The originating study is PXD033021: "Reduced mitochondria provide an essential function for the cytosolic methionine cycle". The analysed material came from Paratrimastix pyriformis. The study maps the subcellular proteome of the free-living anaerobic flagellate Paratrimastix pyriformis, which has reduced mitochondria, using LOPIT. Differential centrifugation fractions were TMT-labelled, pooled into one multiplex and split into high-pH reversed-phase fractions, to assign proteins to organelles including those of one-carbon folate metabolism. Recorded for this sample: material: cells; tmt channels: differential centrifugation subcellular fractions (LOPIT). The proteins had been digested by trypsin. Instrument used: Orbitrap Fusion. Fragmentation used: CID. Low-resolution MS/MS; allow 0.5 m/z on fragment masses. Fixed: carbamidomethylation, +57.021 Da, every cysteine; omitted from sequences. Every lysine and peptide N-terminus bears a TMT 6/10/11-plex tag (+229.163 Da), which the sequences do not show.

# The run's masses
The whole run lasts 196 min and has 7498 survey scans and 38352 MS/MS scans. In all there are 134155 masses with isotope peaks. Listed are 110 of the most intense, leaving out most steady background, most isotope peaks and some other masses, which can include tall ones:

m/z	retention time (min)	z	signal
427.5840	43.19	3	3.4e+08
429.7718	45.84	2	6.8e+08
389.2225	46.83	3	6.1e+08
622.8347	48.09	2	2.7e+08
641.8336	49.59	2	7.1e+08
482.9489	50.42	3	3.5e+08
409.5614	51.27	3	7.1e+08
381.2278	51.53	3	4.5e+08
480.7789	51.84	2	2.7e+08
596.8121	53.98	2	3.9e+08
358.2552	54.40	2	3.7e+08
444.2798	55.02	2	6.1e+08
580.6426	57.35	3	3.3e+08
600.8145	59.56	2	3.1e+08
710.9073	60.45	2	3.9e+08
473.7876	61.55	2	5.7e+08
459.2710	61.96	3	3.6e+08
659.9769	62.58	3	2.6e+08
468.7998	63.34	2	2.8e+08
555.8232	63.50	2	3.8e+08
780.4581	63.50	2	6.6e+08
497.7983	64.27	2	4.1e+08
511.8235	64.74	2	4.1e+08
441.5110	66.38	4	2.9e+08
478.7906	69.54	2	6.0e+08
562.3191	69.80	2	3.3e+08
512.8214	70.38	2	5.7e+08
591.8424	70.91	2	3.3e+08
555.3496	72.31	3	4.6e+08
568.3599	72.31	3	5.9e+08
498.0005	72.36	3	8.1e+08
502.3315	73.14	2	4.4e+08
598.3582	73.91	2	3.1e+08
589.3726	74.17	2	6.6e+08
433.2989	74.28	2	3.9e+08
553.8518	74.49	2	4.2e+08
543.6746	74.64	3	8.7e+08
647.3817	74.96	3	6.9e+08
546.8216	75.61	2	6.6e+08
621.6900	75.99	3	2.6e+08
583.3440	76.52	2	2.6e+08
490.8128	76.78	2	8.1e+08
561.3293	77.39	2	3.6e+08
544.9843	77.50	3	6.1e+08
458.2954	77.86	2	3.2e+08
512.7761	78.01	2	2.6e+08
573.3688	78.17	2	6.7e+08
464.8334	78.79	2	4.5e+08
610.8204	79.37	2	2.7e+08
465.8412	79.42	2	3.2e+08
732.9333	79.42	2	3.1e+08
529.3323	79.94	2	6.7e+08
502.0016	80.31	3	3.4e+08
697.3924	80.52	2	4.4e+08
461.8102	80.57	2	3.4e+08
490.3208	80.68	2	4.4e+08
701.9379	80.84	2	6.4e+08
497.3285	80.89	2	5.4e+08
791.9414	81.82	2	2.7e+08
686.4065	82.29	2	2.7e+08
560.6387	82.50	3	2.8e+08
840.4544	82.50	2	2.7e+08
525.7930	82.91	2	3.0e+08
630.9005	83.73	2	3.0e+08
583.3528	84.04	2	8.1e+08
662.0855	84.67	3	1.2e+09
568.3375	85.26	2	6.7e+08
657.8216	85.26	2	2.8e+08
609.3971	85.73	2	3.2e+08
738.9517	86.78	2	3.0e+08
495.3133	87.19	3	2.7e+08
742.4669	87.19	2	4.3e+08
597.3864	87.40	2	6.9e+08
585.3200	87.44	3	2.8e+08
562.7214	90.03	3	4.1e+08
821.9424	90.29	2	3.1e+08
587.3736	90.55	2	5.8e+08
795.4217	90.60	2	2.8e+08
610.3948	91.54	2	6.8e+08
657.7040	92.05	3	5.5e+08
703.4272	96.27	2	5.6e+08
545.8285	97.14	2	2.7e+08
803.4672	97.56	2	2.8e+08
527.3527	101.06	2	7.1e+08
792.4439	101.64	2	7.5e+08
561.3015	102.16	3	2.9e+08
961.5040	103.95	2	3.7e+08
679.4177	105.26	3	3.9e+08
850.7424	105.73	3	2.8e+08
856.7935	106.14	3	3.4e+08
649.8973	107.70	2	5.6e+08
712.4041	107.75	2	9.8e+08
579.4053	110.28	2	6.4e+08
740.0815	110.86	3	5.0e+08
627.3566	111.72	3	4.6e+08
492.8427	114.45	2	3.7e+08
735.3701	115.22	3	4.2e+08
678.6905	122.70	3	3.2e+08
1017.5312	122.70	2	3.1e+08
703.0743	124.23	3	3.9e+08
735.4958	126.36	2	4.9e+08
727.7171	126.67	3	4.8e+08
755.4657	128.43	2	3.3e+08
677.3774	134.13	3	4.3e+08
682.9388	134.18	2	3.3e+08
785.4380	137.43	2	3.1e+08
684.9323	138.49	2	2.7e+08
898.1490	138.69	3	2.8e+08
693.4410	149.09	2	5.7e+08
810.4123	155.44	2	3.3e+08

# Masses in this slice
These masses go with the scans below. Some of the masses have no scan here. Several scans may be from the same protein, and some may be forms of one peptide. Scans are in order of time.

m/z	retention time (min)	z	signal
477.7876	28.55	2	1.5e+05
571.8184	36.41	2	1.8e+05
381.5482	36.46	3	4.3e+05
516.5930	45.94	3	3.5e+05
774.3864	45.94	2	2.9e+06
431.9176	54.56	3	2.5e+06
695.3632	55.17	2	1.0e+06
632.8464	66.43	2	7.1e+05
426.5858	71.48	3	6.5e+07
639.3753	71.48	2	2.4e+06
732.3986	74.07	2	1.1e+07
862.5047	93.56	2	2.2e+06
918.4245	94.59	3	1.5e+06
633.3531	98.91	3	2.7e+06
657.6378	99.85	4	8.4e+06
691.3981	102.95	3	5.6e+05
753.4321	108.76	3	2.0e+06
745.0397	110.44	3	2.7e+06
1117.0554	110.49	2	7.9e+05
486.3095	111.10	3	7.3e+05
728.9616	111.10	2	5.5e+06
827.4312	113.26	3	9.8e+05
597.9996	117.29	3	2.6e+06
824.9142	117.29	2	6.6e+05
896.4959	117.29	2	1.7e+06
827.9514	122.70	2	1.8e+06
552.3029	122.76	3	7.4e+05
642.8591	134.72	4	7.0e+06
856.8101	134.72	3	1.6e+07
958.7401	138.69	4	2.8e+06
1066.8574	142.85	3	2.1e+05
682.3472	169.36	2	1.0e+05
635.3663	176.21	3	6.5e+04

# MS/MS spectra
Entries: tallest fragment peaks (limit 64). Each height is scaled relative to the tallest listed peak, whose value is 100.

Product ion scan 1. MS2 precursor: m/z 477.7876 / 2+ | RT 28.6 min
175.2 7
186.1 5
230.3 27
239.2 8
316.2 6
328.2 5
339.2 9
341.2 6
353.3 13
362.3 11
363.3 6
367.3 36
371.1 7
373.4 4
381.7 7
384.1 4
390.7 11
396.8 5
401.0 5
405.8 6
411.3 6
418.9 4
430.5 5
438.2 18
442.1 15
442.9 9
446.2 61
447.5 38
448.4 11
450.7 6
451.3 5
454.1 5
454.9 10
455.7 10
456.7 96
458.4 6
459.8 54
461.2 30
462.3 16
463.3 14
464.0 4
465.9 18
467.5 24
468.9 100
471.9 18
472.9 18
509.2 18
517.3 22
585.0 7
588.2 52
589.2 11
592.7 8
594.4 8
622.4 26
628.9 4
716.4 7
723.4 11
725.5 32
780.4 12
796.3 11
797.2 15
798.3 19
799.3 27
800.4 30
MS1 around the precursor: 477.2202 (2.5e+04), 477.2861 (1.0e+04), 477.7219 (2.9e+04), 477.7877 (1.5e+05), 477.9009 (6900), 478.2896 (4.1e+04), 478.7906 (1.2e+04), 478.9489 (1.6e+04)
Interpreted peaks: 175.2 y1, 446.2 y4, 517.3 y5, 588.2 y6, 367.3 b1, 438.2 b2, 509.2 b3, 622.4 b4, 723.4 b5, 780.4 b6, 316.2 y3-NH3, 339.2 a1, 468.9 precursor-H2O^2, 589.2 y6 iso1
Proposed peptide: HAALTGR (prob. 0.99)
Protein: DNA repair protein RAD50 (PAPYR_561, A0ABQ8UTX3)

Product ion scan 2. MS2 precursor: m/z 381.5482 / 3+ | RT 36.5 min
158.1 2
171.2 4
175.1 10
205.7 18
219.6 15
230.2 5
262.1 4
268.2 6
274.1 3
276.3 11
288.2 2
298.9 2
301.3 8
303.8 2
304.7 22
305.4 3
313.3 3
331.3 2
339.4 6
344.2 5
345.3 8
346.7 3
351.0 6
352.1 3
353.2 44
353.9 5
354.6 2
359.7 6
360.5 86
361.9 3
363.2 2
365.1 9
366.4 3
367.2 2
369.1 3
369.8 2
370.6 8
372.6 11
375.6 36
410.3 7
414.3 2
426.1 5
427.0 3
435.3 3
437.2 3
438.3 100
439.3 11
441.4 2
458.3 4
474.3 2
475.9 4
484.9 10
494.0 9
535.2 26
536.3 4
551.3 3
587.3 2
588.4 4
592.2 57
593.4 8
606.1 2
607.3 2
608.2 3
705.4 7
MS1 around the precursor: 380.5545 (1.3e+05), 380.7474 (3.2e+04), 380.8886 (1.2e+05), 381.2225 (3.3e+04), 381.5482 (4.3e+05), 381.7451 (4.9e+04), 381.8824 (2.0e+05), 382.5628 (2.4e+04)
Interpreted peaks: 175.1 y1, 274.1 y2, 535.2 y4, 592.2 y5, 705.4 y6, 353.2 y6^2, 301.3 b1, 438.3 b2, 219.6 b2^2, 551.3 b3, 276.3 b3^2, 608.2 b4, 304.7 b4^2, 484.9 b7^2, 410.3 a2, 375.6 precursor-H2O^3, 439.3 b2 iso1, 536.3 y4 iso1, 593.4 y5 iso1
Proposed peptide: AHLGCTVR (prob. 0.99)
Protein: Glutamine synthetase (PAPYR_4158, A0ABQ8USP6)

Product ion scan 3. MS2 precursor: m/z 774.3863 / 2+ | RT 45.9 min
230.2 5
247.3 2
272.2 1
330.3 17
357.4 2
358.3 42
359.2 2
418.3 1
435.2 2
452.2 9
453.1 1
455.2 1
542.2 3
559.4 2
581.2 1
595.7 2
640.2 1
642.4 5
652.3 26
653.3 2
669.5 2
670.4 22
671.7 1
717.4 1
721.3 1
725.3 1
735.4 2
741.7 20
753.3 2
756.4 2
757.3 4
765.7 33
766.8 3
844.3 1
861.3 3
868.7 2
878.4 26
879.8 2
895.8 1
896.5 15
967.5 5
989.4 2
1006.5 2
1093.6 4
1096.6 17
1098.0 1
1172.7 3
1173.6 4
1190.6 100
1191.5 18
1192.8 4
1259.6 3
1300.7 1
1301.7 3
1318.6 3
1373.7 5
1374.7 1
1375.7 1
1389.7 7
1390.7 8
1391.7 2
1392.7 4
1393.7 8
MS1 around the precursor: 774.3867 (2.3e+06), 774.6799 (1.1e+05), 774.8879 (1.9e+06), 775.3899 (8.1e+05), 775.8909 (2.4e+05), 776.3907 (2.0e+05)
Interpreted peaks: 452.2 y3, 652.3 y5, 878.4 y7, 1006.5 y8, 1093.6 y9, 1190.6 y10, 358.3 b1, 455.2 b2, 542.2 b3, 670.4 b4, 896.5 b6, 967.5 b7, 1096.6 b8, 1259.6 b9, 1373.7 b10, 435.2 y3-NH3, 1172.7 y10-H2O, 1173.6 y10-NH3, 330.3 a1, 642.4 a4, 765.7 precursor-H2O^2, 359.2 b1 iso1, 453.1 y3 iso1, 1191.5 y10 iso1, 1374.7 b10 iso1
Proposed peptide: QPSQPEAEYNR (prob. 0.99)
Protein: Transmembrane 9 superfamily member (PAPYR_4064, A0ABQ8ULA8)

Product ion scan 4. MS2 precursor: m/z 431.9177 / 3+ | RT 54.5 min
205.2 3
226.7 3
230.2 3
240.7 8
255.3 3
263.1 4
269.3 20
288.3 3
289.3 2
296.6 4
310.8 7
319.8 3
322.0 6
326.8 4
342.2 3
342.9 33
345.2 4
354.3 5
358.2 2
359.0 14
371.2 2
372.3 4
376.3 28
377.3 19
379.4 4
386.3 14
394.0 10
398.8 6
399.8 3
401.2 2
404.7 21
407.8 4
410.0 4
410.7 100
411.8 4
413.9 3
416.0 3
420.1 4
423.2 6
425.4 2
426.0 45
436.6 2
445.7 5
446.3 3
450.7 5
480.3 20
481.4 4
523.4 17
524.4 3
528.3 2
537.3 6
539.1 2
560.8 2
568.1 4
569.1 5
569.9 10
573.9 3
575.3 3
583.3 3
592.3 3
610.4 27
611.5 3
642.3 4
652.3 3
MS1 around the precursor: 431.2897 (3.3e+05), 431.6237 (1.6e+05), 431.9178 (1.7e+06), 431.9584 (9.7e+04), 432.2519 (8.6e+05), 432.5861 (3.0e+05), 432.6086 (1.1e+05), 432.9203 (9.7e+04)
Interpreted peaks: 376.3 y1, 523.4 y2, 610.4 y3, 480.3 b2, 537.3 b3, 269.3 b3^2, 342.9 b4^2, 386.3 b5^2, 426.0 precursor-H2O^3, 481.4 b2 iso1, 524.4 y2 iso1, 611.5 y3 iso1
Proposed peptide: IHGM(+15.99)SFK (prob. 0.99)
Protein: DNA repair protein RAD50 (PAPYR_561, A0ABQ8UTX3)

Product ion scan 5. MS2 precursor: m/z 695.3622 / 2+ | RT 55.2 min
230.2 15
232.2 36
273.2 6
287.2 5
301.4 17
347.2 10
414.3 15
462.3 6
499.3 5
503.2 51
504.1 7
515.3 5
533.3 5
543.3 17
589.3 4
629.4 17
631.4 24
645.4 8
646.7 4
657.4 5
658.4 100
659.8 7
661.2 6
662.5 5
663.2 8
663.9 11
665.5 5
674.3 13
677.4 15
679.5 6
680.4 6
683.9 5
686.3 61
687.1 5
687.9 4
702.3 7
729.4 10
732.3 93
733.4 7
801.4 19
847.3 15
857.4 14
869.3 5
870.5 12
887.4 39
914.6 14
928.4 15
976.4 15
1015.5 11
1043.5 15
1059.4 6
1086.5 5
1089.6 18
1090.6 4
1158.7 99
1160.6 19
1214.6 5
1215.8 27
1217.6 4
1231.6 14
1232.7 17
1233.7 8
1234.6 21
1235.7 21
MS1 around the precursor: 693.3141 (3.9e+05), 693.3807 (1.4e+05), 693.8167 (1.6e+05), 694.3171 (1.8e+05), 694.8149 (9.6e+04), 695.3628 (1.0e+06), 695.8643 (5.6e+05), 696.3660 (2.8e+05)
Interpreted peaks: 462.3 y4, 533.3 y5, 661.2 y6, 732.3 y7, 847.3 y8, 976.4 y9, 1089.6 y10, 301.4 b1, 414.3 b2, 543.3 b3, 658.4 b4, 729.4 b5, 857.4 b6, 928.4 b7, 1015.5 b8, 1086.5 b9, 287.2 y2-NH3, 273.2 a1, 686.3 precursor-H2O^2, 733.4 y7 iso1, 1090.6 y10 iso1
Proposed peptide: ALEDAQASAER (prob. 0.99)
Protein: DNA repair protein RAD50 (PAPYR_561, A0ABQ8UTX3)

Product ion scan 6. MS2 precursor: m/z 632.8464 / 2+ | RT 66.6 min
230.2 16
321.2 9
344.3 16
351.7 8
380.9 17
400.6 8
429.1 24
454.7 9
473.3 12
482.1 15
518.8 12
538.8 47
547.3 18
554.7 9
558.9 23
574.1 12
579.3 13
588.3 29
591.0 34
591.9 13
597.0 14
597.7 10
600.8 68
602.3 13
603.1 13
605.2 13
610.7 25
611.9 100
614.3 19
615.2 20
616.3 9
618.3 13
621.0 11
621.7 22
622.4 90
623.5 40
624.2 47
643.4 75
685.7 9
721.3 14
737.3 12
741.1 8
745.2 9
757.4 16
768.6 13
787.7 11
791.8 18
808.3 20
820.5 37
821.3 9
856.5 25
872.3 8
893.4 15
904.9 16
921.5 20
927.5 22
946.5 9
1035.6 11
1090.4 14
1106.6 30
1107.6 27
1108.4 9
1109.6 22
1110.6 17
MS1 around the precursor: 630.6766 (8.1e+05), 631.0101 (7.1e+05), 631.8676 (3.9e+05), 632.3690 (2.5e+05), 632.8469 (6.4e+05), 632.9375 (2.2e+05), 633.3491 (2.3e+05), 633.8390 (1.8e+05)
Interpreted peaks: 622.4 y5, 737.3 y6, 808.3 y7, 921.5 y8, 344.3 b1, 643.4 b4, 757.4 b5, 856.5 b6, 927.5 b7, 321.2 y2-NH3, 624.2 precursor-H2O^2, 623.5 y5 iso1
Proposed peptide: NIADNVAYR (prob. 0.99)
Protein: DNA repair protein RAD50 (PAPYR_561, A0ABQ8UTX3)

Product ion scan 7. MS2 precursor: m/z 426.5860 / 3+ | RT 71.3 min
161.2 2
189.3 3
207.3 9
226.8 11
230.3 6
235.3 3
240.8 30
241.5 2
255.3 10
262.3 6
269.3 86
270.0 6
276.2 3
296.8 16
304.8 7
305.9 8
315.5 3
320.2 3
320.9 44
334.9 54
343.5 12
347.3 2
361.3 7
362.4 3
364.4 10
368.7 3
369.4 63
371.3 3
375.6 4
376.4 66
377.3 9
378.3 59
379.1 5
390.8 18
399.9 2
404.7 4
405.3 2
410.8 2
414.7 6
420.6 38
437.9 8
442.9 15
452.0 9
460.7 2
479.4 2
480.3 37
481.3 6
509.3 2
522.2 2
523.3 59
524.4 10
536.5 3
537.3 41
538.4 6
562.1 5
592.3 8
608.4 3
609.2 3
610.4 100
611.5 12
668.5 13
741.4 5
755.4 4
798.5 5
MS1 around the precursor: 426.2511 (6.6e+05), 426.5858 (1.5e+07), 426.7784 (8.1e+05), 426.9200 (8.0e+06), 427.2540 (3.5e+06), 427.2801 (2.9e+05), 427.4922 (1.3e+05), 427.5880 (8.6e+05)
Against scan 4, this peptide measures about 16.00 Da lighter. Recurring here: that scan's b2, b3, b3^2, y1, y2 and y3. Moved by the same mass, divided by the ion's charge: scan 4's b4^2 to 334.9, b5^2 to 378.3.
Interpreted peaks: 376.4 y1, 523.3 y2, 610.4 y3, 741.4 y4, 371.3 y4^2, 798.5 y5, 399.9 y5^2, 480.3 b2, 240.8 b2^2, 537.3 b3, 269.3 b3^2, 668.5 b4, 334.9 b4^2, 755.4 b5, 378.3 b5^2, 452.0 b6^2, 592.3 y3-H2O, 390.8 y5-H2O^2, 369.4 b5-H2O^2, 442.9 b6-H2O^2, 509.3 a3, 420.6 precursor-H2O^3, 377.3 y1 iso1, 481.3 b2 iso1, 524.4 y2 iso1, 538.4 b3 iso1, 611.5 y3 iso1
Proposed peptide: IHGMSFK (prob. 0.99)
Protein: DNA repair protein RAD50 (PAPYR_561, A0ABQ8UTX3)

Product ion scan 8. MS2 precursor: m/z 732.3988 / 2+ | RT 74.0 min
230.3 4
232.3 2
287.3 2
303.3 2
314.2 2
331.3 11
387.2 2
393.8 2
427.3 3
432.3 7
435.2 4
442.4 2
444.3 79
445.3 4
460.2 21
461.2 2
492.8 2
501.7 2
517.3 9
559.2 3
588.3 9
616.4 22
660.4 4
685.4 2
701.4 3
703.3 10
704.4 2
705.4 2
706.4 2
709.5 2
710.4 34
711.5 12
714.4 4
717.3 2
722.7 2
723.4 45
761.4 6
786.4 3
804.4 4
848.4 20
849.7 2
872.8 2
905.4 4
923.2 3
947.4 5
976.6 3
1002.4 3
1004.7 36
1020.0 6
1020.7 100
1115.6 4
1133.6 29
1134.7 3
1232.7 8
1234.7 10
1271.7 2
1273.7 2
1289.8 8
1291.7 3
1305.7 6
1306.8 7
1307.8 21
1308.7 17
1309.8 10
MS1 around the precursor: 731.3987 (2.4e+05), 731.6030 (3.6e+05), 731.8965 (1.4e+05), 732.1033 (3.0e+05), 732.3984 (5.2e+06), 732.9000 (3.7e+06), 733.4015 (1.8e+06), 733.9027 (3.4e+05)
Interpreted peaks: 444.3 y4, 559.2 y5, 660.4 y6, 761.4 y7, 848.4 y8, 947.4 y9, 1004.7 y10, 460.2 b2, 517.3 b3, 616.4 b4, 703.3 b5, 804.4 b6, 905.4 b7, 1020.7 b8, 1232.7 b10, 1289.8 b11, 314.2 y3-NH3, 427.3 y4-NH3, 442.4 b2-H2O, 685.4 b5-H2O, 786.4 b6-H2O, 1002.4 b8-H2O, 1271.7 b11-H2O, 303.3 a1, 432.3 a2, 588.3 a4, 331.3 y3 or b1, 1133.6 y11 or b9, 723.4 precursor-H2O^2, 445.3 y4 iso1, 461.2 b2 iso1, 704.4 b5 iso1
Proposed peptide: TEGVSTTDIVGR (prob. 0.99)
Protein: ethanolamine-phosphate cytidylyltransferase (PAPYR_1898, A0ABQ8URJ4)

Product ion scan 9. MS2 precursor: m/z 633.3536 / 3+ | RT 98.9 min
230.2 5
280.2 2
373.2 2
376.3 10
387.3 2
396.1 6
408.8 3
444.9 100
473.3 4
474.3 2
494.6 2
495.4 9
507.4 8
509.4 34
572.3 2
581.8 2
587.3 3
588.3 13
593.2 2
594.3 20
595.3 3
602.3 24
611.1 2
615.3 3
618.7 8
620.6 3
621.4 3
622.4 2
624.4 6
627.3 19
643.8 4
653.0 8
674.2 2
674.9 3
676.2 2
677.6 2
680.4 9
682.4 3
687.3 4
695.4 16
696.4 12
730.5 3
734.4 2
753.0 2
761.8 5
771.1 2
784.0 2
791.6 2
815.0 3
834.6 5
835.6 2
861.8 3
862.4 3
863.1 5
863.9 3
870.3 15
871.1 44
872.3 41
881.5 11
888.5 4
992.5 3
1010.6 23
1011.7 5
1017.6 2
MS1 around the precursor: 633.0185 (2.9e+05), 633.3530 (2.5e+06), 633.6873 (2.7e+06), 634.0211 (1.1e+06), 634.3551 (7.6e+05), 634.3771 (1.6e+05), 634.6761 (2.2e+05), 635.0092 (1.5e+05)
Interpreted peaks: 376.3 y1, 507.4 y2, 594.3 y3, 695.4 y4, 881.5 y5, 1010.6 y6, 387.3 b2^2, 888.5 b3, 444.9 b3^2, 1017.6 b4, 509.4 b4^2, 602.3 b5^2, 653.0 b6^2, 992.5 y6-H2O, 627.3 precursor-H2O^3, 595.3 y3 iso1, 1011.7 y6 iso1
Proposed peptide: KWDEWTSMK (prob. 0.99)
Protein: Acyl-CoA-binding protein (PAPYR_375, A0ABQ8UVK1)

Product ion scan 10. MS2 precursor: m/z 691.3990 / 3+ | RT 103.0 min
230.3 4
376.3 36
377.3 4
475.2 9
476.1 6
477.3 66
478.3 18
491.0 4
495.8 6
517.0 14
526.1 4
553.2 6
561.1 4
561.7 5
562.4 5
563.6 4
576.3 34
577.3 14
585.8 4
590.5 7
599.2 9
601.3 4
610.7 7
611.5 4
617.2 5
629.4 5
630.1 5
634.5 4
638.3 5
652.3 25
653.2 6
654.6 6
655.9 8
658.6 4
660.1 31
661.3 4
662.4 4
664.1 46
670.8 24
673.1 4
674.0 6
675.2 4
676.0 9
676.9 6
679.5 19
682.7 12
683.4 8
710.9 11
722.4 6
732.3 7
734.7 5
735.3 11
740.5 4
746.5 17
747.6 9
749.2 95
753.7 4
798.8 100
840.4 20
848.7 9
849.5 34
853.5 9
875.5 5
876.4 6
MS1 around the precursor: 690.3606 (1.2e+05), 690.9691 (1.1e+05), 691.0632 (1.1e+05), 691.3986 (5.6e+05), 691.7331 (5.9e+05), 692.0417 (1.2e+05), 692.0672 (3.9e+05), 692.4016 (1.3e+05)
Interpreted peaks: 376.3 y1, 477.3 y2, 576.3 y3, 746.5 y5, 875.5 y6, 562.4 y8^2, 710.9 y11^2, 652.3 b4, 475.2 b7^2, 599.2 b9^2, 664.1 b10^2, 749.2 b12^2, 798.8 b13^2, 517.0 b8-H2O^2, 840.4 b14-H2O^2 or b14-NH3^2, 377.3 y1 iso1, 478.3 y2 iso1, 577.3 y3 iso1, 653.2 b4 iso1, 747.6 y5 iso1
Proposed peptide: VSHVPAETFEGLVTK (prob. 0.99)
Protein: DNA repair protein RAD50 (PAPYR_561, A0ABQ8UTX3)

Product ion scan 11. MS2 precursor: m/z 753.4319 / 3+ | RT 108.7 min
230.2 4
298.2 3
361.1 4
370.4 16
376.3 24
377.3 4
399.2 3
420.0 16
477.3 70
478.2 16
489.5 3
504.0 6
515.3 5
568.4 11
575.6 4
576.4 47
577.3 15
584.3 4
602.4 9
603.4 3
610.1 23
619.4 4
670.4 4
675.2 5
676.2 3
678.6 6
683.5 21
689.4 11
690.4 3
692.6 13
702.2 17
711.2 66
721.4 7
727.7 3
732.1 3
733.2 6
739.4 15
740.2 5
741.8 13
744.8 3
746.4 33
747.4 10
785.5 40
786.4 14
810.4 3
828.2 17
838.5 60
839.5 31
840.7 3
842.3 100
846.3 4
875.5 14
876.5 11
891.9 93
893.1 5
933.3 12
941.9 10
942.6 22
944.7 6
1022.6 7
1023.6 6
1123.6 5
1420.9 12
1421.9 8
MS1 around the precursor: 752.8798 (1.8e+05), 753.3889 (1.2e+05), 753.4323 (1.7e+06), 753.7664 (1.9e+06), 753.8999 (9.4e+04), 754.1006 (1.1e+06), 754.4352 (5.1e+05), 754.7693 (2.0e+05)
Relative to scan 10, this peptide measures about 186.10 Da heavier. Shared peaks include scan 10's y1, y2, y3, y5, y6 and y11^2. Moved by the same mass, divided by the ion's charge: that scan's b4 to 838.5 (b6 here), b7^2 to 568.4 (b9^2 here), b9^2 to 692.6 (b11^2 here), b12^2 to 842.3 (b14^2 here), b13^2 to 891.9 (b15^2 here).
Interpreted peaks: 376.3 y1, 477.3 y2, 576.4 y3, 689.4 y4, 746.4 y5, 875.5 y6, 1022.6 y7, 1123.6 y8, 711.2 y11^2, 515.3 b3, 602.4 b4, 739.4 b5, 370.4 b5^2, 838.5 b6, 420.0 b6^2, 504.0 b8^2, 568.4 b9^2, 692.6 b11^2, 785.5 b13^2, 842.3 b14^2, 891.9 b15^2, 941.9 b16^2, 584.3 b4-H2O, 721.4 b5-H2O, 610.1 b10-H2O^2, 683.5 b11-H2O^2, 377.3 y1 iso1, 478.2 y2 iso1, 577.3 y3 iso1, 603.4 b4 iso1, 690.4 y4 iso1, 740.2 b5 iso1, 747.4 y5 iso1, 839.5 b6 iso1, 1023.6 y7 iso1
Proposed peptide: SVVSHVPAETFEGLVTK (prob. 0.99)
Protein: DNA repair protein RAD50 (PAPYR_561, A0ABQ8UTX3)

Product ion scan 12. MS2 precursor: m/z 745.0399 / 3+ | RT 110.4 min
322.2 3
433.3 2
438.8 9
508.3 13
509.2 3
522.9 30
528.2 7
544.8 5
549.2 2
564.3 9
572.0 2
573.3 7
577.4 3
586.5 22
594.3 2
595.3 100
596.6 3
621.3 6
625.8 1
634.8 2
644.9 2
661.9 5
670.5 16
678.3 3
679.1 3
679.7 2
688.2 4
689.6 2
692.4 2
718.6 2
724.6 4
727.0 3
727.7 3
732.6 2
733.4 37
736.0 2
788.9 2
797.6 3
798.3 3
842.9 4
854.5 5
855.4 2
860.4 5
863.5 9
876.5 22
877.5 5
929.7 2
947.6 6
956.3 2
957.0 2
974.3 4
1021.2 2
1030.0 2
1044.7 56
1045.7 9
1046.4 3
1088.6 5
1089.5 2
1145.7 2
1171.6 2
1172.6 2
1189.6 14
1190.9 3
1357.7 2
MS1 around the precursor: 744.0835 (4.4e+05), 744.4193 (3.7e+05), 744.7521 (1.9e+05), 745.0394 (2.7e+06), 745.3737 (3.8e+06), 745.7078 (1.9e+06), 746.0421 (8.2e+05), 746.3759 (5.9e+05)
Interpreted peaks: 322.2 y2, 508.3 y3, 621.3 y4, 692.4 y5, 876.5 y7, 438.8 y7^2, 1044.7 y9, 522.9 y9^2, 1145.7 y10, 573.3 y10^2, 528.2 b3, 688.2 b4, 860.4 b6, 1088.6 b8, 1189.6 b9, 595.3 b9^2, 1357.7 b11, 863.5 b15^2, 564.3 y10-H2O^2, 736.0 y13-H2O^2, 586.5 b9-H2O^2, 854.5 b15-H2O^2, 670.5 b4-H2O or b11-H2O^2, 509.2 y3 iso1, 877.5 y7 iso1, 1045.7 y9 iso1, 1089.5 b8 iso1
Proposed peptide: QAVCGDNNTPAPSAIWFR (prob. 0.99)
Protein: Acyl-CoA-binding protein (PAPYR_375, A0ABQ8UVK1)

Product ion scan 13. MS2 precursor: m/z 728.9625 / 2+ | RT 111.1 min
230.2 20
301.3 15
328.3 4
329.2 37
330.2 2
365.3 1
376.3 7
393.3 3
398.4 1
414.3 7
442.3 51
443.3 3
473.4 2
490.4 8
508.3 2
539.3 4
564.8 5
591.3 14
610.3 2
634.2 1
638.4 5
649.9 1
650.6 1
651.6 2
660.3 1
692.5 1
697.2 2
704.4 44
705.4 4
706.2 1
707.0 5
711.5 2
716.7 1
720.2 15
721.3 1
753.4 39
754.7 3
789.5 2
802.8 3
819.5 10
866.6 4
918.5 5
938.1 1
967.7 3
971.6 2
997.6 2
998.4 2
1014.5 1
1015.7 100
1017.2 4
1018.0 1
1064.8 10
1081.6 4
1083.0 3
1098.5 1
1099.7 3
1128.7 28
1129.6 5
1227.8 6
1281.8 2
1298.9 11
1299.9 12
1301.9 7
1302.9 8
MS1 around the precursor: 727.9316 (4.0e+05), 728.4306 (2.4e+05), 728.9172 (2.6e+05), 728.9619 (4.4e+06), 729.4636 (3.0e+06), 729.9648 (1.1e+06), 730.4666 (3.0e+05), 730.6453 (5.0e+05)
Interpreted peaks: 376.3 y1, 490.4 y2, 591.3 y3, 704.4 y4, 819.5 y5, 918.5 y6, 1015.7 y7, 508.3 y7^2, 1128.7 y8, 564.8 y8^2, 329.2 b1, 442.3 b2, 539.3 b3, 638.4 b4, 753.4 b5, 866.6 b6, 967.7 b7, 1081.6 b8, 473.4 y2-NH3, 997.6 y7-H2O, 1064.8 b8-NH3, 301.3 a1, 414.3 a2, 720.2 precursor-H2O^2, 443.3 b2 iso1, 705.4 y4 iso1, 1129.6 y8 iso1
Proposed peptide: VLPVDITNK (prob. 0.99)
Protein: Transmembrane 9 superfamily member (PAPYR_4064, A0ABQ8ULA8)

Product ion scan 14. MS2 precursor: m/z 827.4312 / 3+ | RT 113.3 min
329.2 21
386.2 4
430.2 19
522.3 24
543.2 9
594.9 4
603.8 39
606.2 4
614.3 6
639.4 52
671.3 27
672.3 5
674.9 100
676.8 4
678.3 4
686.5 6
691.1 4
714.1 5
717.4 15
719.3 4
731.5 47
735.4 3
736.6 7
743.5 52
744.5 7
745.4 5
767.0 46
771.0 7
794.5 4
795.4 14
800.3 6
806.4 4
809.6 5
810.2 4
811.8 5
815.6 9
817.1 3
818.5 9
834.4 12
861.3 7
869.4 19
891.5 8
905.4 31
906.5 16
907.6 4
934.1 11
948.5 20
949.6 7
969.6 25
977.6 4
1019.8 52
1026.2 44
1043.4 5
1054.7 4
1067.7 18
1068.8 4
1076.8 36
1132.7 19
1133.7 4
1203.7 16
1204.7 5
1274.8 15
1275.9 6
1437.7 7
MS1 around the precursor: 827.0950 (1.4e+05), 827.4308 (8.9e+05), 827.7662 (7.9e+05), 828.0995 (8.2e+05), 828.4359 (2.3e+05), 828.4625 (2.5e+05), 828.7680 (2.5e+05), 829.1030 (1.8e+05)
Interpreted peaks: 329.2 y3, 430.2 y4, 543.2 y5, 614.3 y6, 671.3 y7, 834.4 y8, 948.5 y9, 1019.8 y10, 1132.7 y11, 1203.7 y12, 1274.8 y13, 1437.7 y14, 869.4 y16^2, 743.5 b5, 1043.4 b7, 522.3 b7^2, 603.8 b8^2, 639.4 b9^2, 674.9 b10^2, 731.5 b11^2, 767.0 b12^2, 905.4 b14^2, 934.1 b15^2, 969.6 b16^2, 1026.2 b17^2, 1076.8 b18^2, 1067.7 b18-H2O^2, 672.3 y7 iso1, 744.5 b5 iso1, 949.6 y9 iso1, 1133.7 y11 iso1, 1204.7 y12 iso1, 1275.9 y13 iso1
Proposed peptide: EGIVDYHYAAIANYGALTPGR (prob. 0.99)
Protein: Glutamine synthetase (PAPYR_4158, A0ABQ8USP6)

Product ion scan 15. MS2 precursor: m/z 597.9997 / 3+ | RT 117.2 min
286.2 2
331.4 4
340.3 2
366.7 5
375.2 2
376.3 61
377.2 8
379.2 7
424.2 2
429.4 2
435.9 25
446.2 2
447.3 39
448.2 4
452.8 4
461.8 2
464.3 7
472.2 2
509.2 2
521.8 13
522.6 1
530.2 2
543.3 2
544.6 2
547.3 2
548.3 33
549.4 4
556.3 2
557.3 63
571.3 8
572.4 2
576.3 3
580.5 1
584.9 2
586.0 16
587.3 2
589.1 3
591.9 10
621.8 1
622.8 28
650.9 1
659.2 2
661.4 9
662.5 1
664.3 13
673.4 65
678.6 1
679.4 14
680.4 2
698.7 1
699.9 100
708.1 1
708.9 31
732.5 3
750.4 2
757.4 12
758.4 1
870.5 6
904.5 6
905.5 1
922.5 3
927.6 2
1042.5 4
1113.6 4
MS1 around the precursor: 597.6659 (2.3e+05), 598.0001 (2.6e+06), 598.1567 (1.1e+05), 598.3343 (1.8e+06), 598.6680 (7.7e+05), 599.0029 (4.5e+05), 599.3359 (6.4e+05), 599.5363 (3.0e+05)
Interpreted peaks: 376.3 y1, 447.3 y2, 548.3 y3, 679.4 y4, 922.5 y7, 571.3 b4, 757.4 b5, 870.5 b6, 435.9 b6^2, 464.3 b7^2, 1042.5 b8, 521.8 b8^2, 1113.6 b9, 557.3 b9^2, 622.8 b10^2, 673.4 b11^2, 708.9 b12^2, 530.2 y3-H2O, 661.4 y4-H2O, 732.5 y5-H2O, 424.2 y6-H2O^2, 904.5 y7-H2O, 452.8 y7-H2O^2, 664.3 b11-H2O^2, 699.9 b12-H2O^2, 543.3 a4, 591.9 precursor-H2O^3, 377.2 y1 iso1, 448.2 y2 iso1, 549.4 y3 iso1, 572.4 b4 iso1, 662.5 y4-H2O iso1, 680.4 y4 iso1, 758.4 b5 iso1, 905.5 y7-H2O iso1
Proposed peptide: AAAQWLGDAMTAK (prob. 0.99)
Protein: Acyl-CoA-binding protein (PAPYR_375, A0ABQ8UVK1)

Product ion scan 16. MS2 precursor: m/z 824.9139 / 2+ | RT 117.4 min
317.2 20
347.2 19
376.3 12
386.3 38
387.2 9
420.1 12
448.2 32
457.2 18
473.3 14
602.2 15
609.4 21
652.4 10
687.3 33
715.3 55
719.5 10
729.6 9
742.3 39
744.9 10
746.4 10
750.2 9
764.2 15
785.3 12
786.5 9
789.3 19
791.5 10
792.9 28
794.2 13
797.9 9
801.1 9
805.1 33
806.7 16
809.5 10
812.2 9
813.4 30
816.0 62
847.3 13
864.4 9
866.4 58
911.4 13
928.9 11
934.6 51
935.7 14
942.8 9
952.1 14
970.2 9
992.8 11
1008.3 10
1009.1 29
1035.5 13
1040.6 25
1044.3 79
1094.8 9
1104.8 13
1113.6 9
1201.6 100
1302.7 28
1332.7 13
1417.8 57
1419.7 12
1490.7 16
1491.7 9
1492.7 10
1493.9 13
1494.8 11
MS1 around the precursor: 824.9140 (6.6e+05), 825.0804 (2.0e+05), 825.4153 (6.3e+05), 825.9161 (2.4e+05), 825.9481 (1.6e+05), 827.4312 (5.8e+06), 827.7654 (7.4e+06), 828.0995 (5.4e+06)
Interpreted peaks: 347.2 y3, 609.4 y5, 934.6 y8, 1201.6 y11, 1332.7 y12, 317.2 b1, 448.2 b2, 715.3 b5, 1040.6 b8, 1302.7 b10, 1417.8 b11, 816.0 precursor-H2O^2, 935.7 y8 iso1
Proposed peptide: SMPGLPVEFDDGR (prob. 0.99)
Protein: Transmembrane 9 superfamily member (PAPYR_4064, A0ABQ8ULA8)

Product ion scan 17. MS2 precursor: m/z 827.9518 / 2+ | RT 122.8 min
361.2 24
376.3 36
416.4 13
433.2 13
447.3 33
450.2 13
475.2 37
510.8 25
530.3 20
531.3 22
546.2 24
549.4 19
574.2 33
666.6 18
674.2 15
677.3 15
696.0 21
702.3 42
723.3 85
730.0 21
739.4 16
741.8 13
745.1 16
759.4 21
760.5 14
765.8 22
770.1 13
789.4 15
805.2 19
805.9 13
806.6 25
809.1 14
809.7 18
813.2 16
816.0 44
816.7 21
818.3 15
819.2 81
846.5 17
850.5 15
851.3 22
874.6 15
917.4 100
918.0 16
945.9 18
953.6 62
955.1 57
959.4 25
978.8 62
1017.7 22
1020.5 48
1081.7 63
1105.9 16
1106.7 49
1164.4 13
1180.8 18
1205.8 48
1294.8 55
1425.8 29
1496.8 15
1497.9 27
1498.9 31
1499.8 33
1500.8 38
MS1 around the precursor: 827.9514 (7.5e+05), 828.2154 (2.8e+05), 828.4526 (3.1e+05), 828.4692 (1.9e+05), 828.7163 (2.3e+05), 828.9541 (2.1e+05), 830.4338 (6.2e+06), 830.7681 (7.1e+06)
Interpreted peaks: 450.2 y3, 549.4 y4, 809.7 y6, 953.6 y8, 1081.7 y9, 1180.8 y10, 1294.8 y11, 361.2 b1, 475.2 b2, 574.2 b3, 702.3 b4, 759.4 b5, 846.5 b6, 959.4 b7, 1106.7 b8, 1205.8 b9, 531.3 y4-H2O, 447.3 a2, 546.2 a3, 819.2 precursor-H2O^2
Proposed peptide: MNVQGSLFVFQR (prob. 0.99)
Protein: mRNA-decapping enzyme 1B (PAPYR_1239, A0ABQ8UTA5)

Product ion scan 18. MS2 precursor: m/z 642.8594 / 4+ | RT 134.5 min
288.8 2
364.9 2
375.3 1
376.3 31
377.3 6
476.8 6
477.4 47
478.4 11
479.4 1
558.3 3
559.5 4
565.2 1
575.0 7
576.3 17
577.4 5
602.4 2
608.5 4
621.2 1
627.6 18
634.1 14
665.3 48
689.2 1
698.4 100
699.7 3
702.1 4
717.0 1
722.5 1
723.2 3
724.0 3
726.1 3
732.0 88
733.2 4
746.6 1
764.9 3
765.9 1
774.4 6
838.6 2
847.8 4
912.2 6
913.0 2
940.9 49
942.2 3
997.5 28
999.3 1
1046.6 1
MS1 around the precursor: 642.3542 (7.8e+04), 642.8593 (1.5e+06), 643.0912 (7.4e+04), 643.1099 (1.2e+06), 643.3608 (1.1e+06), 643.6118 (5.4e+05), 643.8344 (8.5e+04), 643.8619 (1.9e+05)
Relative to scan 11, the neutral mass is about 310.13 Da heavier. Recurring here: that scan's y1, y2 and y3. Shifted by that mass, divided by the ion's charge: scan 11's b6^2 to 575.0 (b8^2 here), b11^2 to 847.8 (b13^2 here), b13^2 to 940.9 (b15^2 here).
Interpreted peaks: 376.3 y1, 477.4 y2, 576.3 y3, 288.8 y3^2, 575.0 b8^2, 847.8 b13^2, 912.2 b14^2, 940.9 b15^2, 559.5 y3-NH3, 702.1 y11-H2O^2, 838.6 b13-H2O^2, 478.4 y2 iso1, 577.4 y3 iso1
Proposed peptide: FYSVVSHVPAETFEGLVTK (prob. 0.99)
Protein: DNA repair protein RAD50 (PAPYR_561, A0ABQ8UTX3)

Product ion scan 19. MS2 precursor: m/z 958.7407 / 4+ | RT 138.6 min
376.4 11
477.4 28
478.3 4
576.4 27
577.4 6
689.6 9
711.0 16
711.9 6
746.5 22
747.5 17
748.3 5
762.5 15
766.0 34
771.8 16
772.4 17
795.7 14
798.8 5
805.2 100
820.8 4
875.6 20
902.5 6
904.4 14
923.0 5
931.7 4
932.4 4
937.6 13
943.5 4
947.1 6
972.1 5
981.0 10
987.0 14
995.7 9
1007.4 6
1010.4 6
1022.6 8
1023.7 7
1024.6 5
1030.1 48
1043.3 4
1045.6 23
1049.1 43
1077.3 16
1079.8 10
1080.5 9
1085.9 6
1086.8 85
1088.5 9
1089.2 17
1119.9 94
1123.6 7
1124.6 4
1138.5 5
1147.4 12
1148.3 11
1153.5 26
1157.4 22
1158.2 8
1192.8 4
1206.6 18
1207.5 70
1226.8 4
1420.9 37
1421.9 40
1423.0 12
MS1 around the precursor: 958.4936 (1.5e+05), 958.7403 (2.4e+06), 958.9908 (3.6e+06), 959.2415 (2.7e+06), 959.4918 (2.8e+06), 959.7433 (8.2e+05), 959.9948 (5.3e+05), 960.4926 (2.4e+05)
Relative to scan 18, this peptide measures about 1263.53 Da heavier. The peaks in common include scan 18's y1, y2 and y3. Shifted by that mass, divided by the ion's charge: that scan's b8^2 to 1206.6 (b17^2 here).
Interpreted peaks: 376.4 y1, 477.4 y2, 576.4 y3, 689.6 y4, 746.5 y5, 875.6 y6, 1022.6 y7, 1123.6 y8, 1420.9 y11, 711.0 y11^2, 1007.4 b7, 902.5 b11^2, 995.7 b13^2, 1088.5 b15^2, 1157.4 b16^2, 771.8 b16^3, 1206.6 b17^2, 1079.8 b15-H2O^2, 805.2 b5 or b17^3, 478.3 y2 iso1, 577.4 y3 iso1, 1124.6 y8 iso1, 1421.9 y11 iso1
Proposed peptide: SEDEDSDEKFYSVVSHVPAETFEGLVTK (prob. 0.99)
Protein: DNA repair protein RAD50 (PAPYR_561, A0ABQ8UTX3)

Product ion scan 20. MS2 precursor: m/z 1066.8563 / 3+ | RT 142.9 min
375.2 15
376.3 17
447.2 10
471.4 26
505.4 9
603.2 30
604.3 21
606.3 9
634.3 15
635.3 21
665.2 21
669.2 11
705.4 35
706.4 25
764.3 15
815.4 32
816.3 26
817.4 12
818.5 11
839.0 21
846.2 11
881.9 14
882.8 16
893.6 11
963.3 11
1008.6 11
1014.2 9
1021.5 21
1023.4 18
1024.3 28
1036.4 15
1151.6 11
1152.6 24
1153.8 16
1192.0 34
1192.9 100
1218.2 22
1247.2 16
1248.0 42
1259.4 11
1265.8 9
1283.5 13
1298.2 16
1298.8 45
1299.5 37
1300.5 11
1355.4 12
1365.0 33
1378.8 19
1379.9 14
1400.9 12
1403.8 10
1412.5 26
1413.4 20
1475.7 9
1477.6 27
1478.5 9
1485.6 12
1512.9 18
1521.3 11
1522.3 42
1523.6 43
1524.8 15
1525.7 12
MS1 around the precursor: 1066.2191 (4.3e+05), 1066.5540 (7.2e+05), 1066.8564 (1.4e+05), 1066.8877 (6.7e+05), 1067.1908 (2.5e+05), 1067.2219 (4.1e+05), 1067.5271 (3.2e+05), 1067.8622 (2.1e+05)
Interpreted peaks: 376.3 y1, 505.4 y2, 665.2 y3, 764.3 y4, 893.6 y5, 447.2 y5^2, 1021.5 y6, 963.3 b7, 1523.6 b12, 846.2 b14^2, 881.9 b15^2, 1218.2 b21^2, 1412.5 b24^2, 1524.8 b12 iso1
Proposed peptide: VSLFDATENMDAPAAAACIQEVCEK (prob. 0.90)
Protein: Glutamine synthetase (PAPYR_4158, A0ABQ8USP6)

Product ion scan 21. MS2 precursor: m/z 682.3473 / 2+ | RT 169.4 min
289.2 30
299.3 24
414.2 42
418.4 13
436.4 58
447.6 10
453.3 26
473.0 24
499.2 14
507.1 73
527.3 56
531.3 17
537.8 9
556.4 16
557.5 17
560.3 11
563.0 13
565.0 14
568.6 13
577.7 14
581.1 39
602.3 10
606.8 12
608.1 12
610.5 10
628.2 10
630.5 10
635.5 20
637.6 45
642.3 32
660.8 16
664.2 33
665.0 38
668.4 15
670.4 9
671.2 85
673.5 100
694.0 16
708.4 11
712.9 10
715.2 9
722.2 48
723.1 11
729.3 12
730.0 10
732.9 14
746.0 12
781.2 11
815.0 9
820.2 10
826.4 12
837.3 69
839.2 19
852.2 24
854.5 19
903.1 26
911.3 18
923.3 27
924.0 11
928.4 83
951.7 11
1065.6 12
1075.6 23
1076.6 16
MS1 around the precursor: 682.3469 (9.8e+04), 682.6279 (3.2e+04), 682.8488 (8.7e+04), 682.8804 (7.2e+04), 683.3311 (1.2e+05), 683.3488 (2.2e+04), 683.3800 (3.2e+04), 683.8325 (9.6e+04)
Interpreted peaks: none
Proposed peptide: unidentified

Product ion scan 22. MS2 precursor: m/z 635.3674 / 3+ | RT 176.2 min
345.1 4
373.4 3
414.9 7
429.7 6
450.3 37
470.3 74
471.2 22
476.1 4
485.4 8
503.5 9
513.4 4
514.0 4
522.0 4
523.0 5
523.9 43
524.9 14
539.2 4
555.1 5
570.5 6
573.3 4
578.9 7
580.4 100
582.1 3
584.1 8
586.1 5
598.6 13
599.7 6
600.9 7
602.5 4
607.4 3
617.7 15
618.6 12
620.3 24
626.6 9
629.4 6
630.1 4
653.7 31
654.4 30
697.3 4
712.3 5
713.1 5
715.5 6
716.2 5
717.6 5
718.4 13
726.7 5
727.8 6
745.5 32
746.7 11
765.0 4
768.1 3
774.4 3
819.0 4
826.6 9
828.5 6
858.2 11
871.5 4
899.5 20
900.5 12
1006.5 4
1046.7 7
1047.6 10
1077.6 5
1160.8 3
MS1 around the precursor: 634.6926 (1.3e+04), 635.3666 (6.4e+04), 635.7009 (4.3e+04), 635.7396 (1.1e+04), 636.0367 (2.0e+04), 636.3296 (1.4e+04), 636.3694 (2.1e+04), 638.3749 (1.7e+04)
Interpreted peaks: 470.3 y4, 598.6 y5, 745.5 y6, 503.5 y8^2, 715.5 b5, 828.5 b6, 899.5 b7, 450.3 b7^2, 1046.7 b8, 523.9 b8^2, 580.4 b9^2, 653.7 b10^2, 718.4 b11^2, 471.2 y4 iso1, 599.7 y5 iso1, 746.7 y6 iso1, 900.5 b7 iso1
Proposed peptide: VSLDALAFLFQPPTR (prob. 0.99)
Protein: C2 domain-containing protein (PAPYR_3732, A0ABQ8UTE7)

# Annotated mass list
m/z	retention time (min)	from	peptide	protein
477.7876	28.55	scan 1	HAALTGR	DNA repair protein RAD50 (A0ABQ8UTX3)
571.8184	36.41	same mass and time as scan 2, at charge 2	AHLGCTVR	Glutamine synthetase (A0ABQ8USP6)
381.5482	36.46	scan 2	AHLGCTVR	Glutamine synthetase (A0ABQ8USP6)
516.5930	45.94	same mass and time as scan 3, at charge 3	QPSQPEAEYNR	Transmembrane 9 superfamily member (A0ABQ8ULA8)
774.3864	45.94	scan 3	QPSQPEAEYNR	Transmembrane 9 superfamily member (A0ABQ8ULA8)
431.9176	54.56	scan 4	IHGM(+15.99)SFK	DNA repair protein RAD50 (A0ABQ8UTX3)
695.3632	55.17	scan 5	ALEDAQASAER	DNA repair protein RAD50 (A0ABQ8UTX3)
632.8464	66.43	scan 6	NIADNVAYR	DNA repair protein RAD50 (A0ABQ8UTX3)
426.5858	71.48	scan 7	IHGMSFK	DNA repair protein RAD50 (A0ABQ8UTX3)
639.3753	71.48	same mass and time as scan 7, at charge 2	IHGMSFK	DNA repair protein RAD50 (A0ABQ8UTX3)
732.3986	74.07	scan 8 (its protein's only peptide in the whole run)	TEGVSTTDIVGR	ethanolamine-phosphate cytidylyltransferase (A0ABQ8URJ4) (rests on one peptide)
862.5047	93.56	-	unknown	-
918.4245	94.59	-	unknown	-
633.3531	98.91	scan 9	KWDEWTSMK	Acyl-CoA-binding protein (A0ABQ8UVK1)
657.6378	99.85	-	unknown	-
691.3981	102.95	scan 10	VSHVPAETFEGLVTK	DNA repair protein RAD50 (A0ABQ8UTX3)
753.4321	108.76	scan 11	SVVSHVPAETFEGLVTK	DNA repair protein RAD50 (A0ABQ8UTX3)
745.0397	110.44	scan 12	QAVCGDNNTPAPSAIWFR	Acyl-CoA-binding protein (A0ABQ8UVK1)
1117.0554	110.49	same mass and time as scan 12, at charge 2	QAVCGDNNTPAPSAIWFR	Acyl-CoA-binding protein (A0ABQ8UVK1)
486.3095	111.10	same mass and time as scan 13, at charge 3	VLPVDITNK	Transmembrane 9 superfamily member (A0ABQ8ULA8)
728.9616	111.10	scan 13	VLPVDITNK	Transmembrane 9 superfamily member (A0ABQ8ULA8)
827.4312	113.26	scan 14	EGIVDYHYAAIANYGALTPGR	Glutamine synthetase (A0ABQ8USP6)
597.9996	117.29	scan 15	AAAQWLGDAMTAK	Acyl-CoA-binding protein (A0ABQ8UVK1)
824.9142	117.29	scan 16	SMPGLPVEFDDGR	Transmembrane 9 superfamily member (A0ABQ8ULA8)
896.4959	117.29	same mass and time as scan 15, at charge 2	AAAQWLGDAMTAK	Acyl-CoA-binding protein (A0ABQ8UVK1)
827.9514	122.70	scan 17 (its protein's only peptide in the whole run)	MNVQGSLFVFQR	mRNA-decapping enzyme 1B (A0ABQ8UTA5) (rests on one peptide)
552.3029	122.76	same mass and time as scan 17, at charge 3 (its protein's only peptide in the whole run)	MNVQGSLFVFQR	mRNA-decapping enzyme 1B (A0ABQ8UTA5) (rests on one peptide)
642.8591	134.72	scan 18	FYSVVSHVPAETFEGLVTK	DNA repair protein RAD50 (A0ABQ8UTX3)
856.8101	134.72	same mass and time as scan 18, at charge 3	FYSVVSHVPAETFEGLVTK	DNA repair protein RAD50 (A0ABQ8UTX3)
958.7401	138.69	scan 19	SEDEDSDEKFYSVVSHVPAETFEGLVTK	DNA repair protein RAD50 (A0ABQ8UTX3)
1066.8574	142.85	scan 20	VSLFDATENMDAPAAAACIQEVCEK	Glutamine synthetase (A0ABQ8USP6)
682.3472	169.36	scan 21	unknown	-
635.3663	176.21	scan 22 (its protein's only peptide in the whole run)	VSLDALAFLFQPPTR	C2 domain-containing protein (A0ABQ8UTE7) (rests on one peptide)

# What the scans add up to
- Scans 1, 4, 5, 6, 7, 10, 11, 18 and 19: 8 peptides of DNA repair protein RAD50 (PAPYR_561, A0ABQ8UTX3). These scans cover residues 67-73, 127-154, 275-285, 479-487 and 534-540 of its 819 residues.
- Scans 2, 14 and 20: 3 peptides of Glutamine synthetase (PAPYR_4158, A0ABQ8USP6). These scans cover residues 47-67, 104-111 and 288-312 of its 316 residues.
- Scans 3, 13 and 16: 3 peptides of Transmembrane 9 superfamily member (PAPYR_4064, A0ABQ8ULA8). These scans cover residues 18-26, 188-198 and 478-490 of its 658 residues.
- Scans 9, 12 and 15: 3 peptides of Acyl-CoA-binding protein (PAPYR_375, A0ABQ8UVK1). These scans cover residues 18-30, 46-63 and 67-75 of its 98 residues.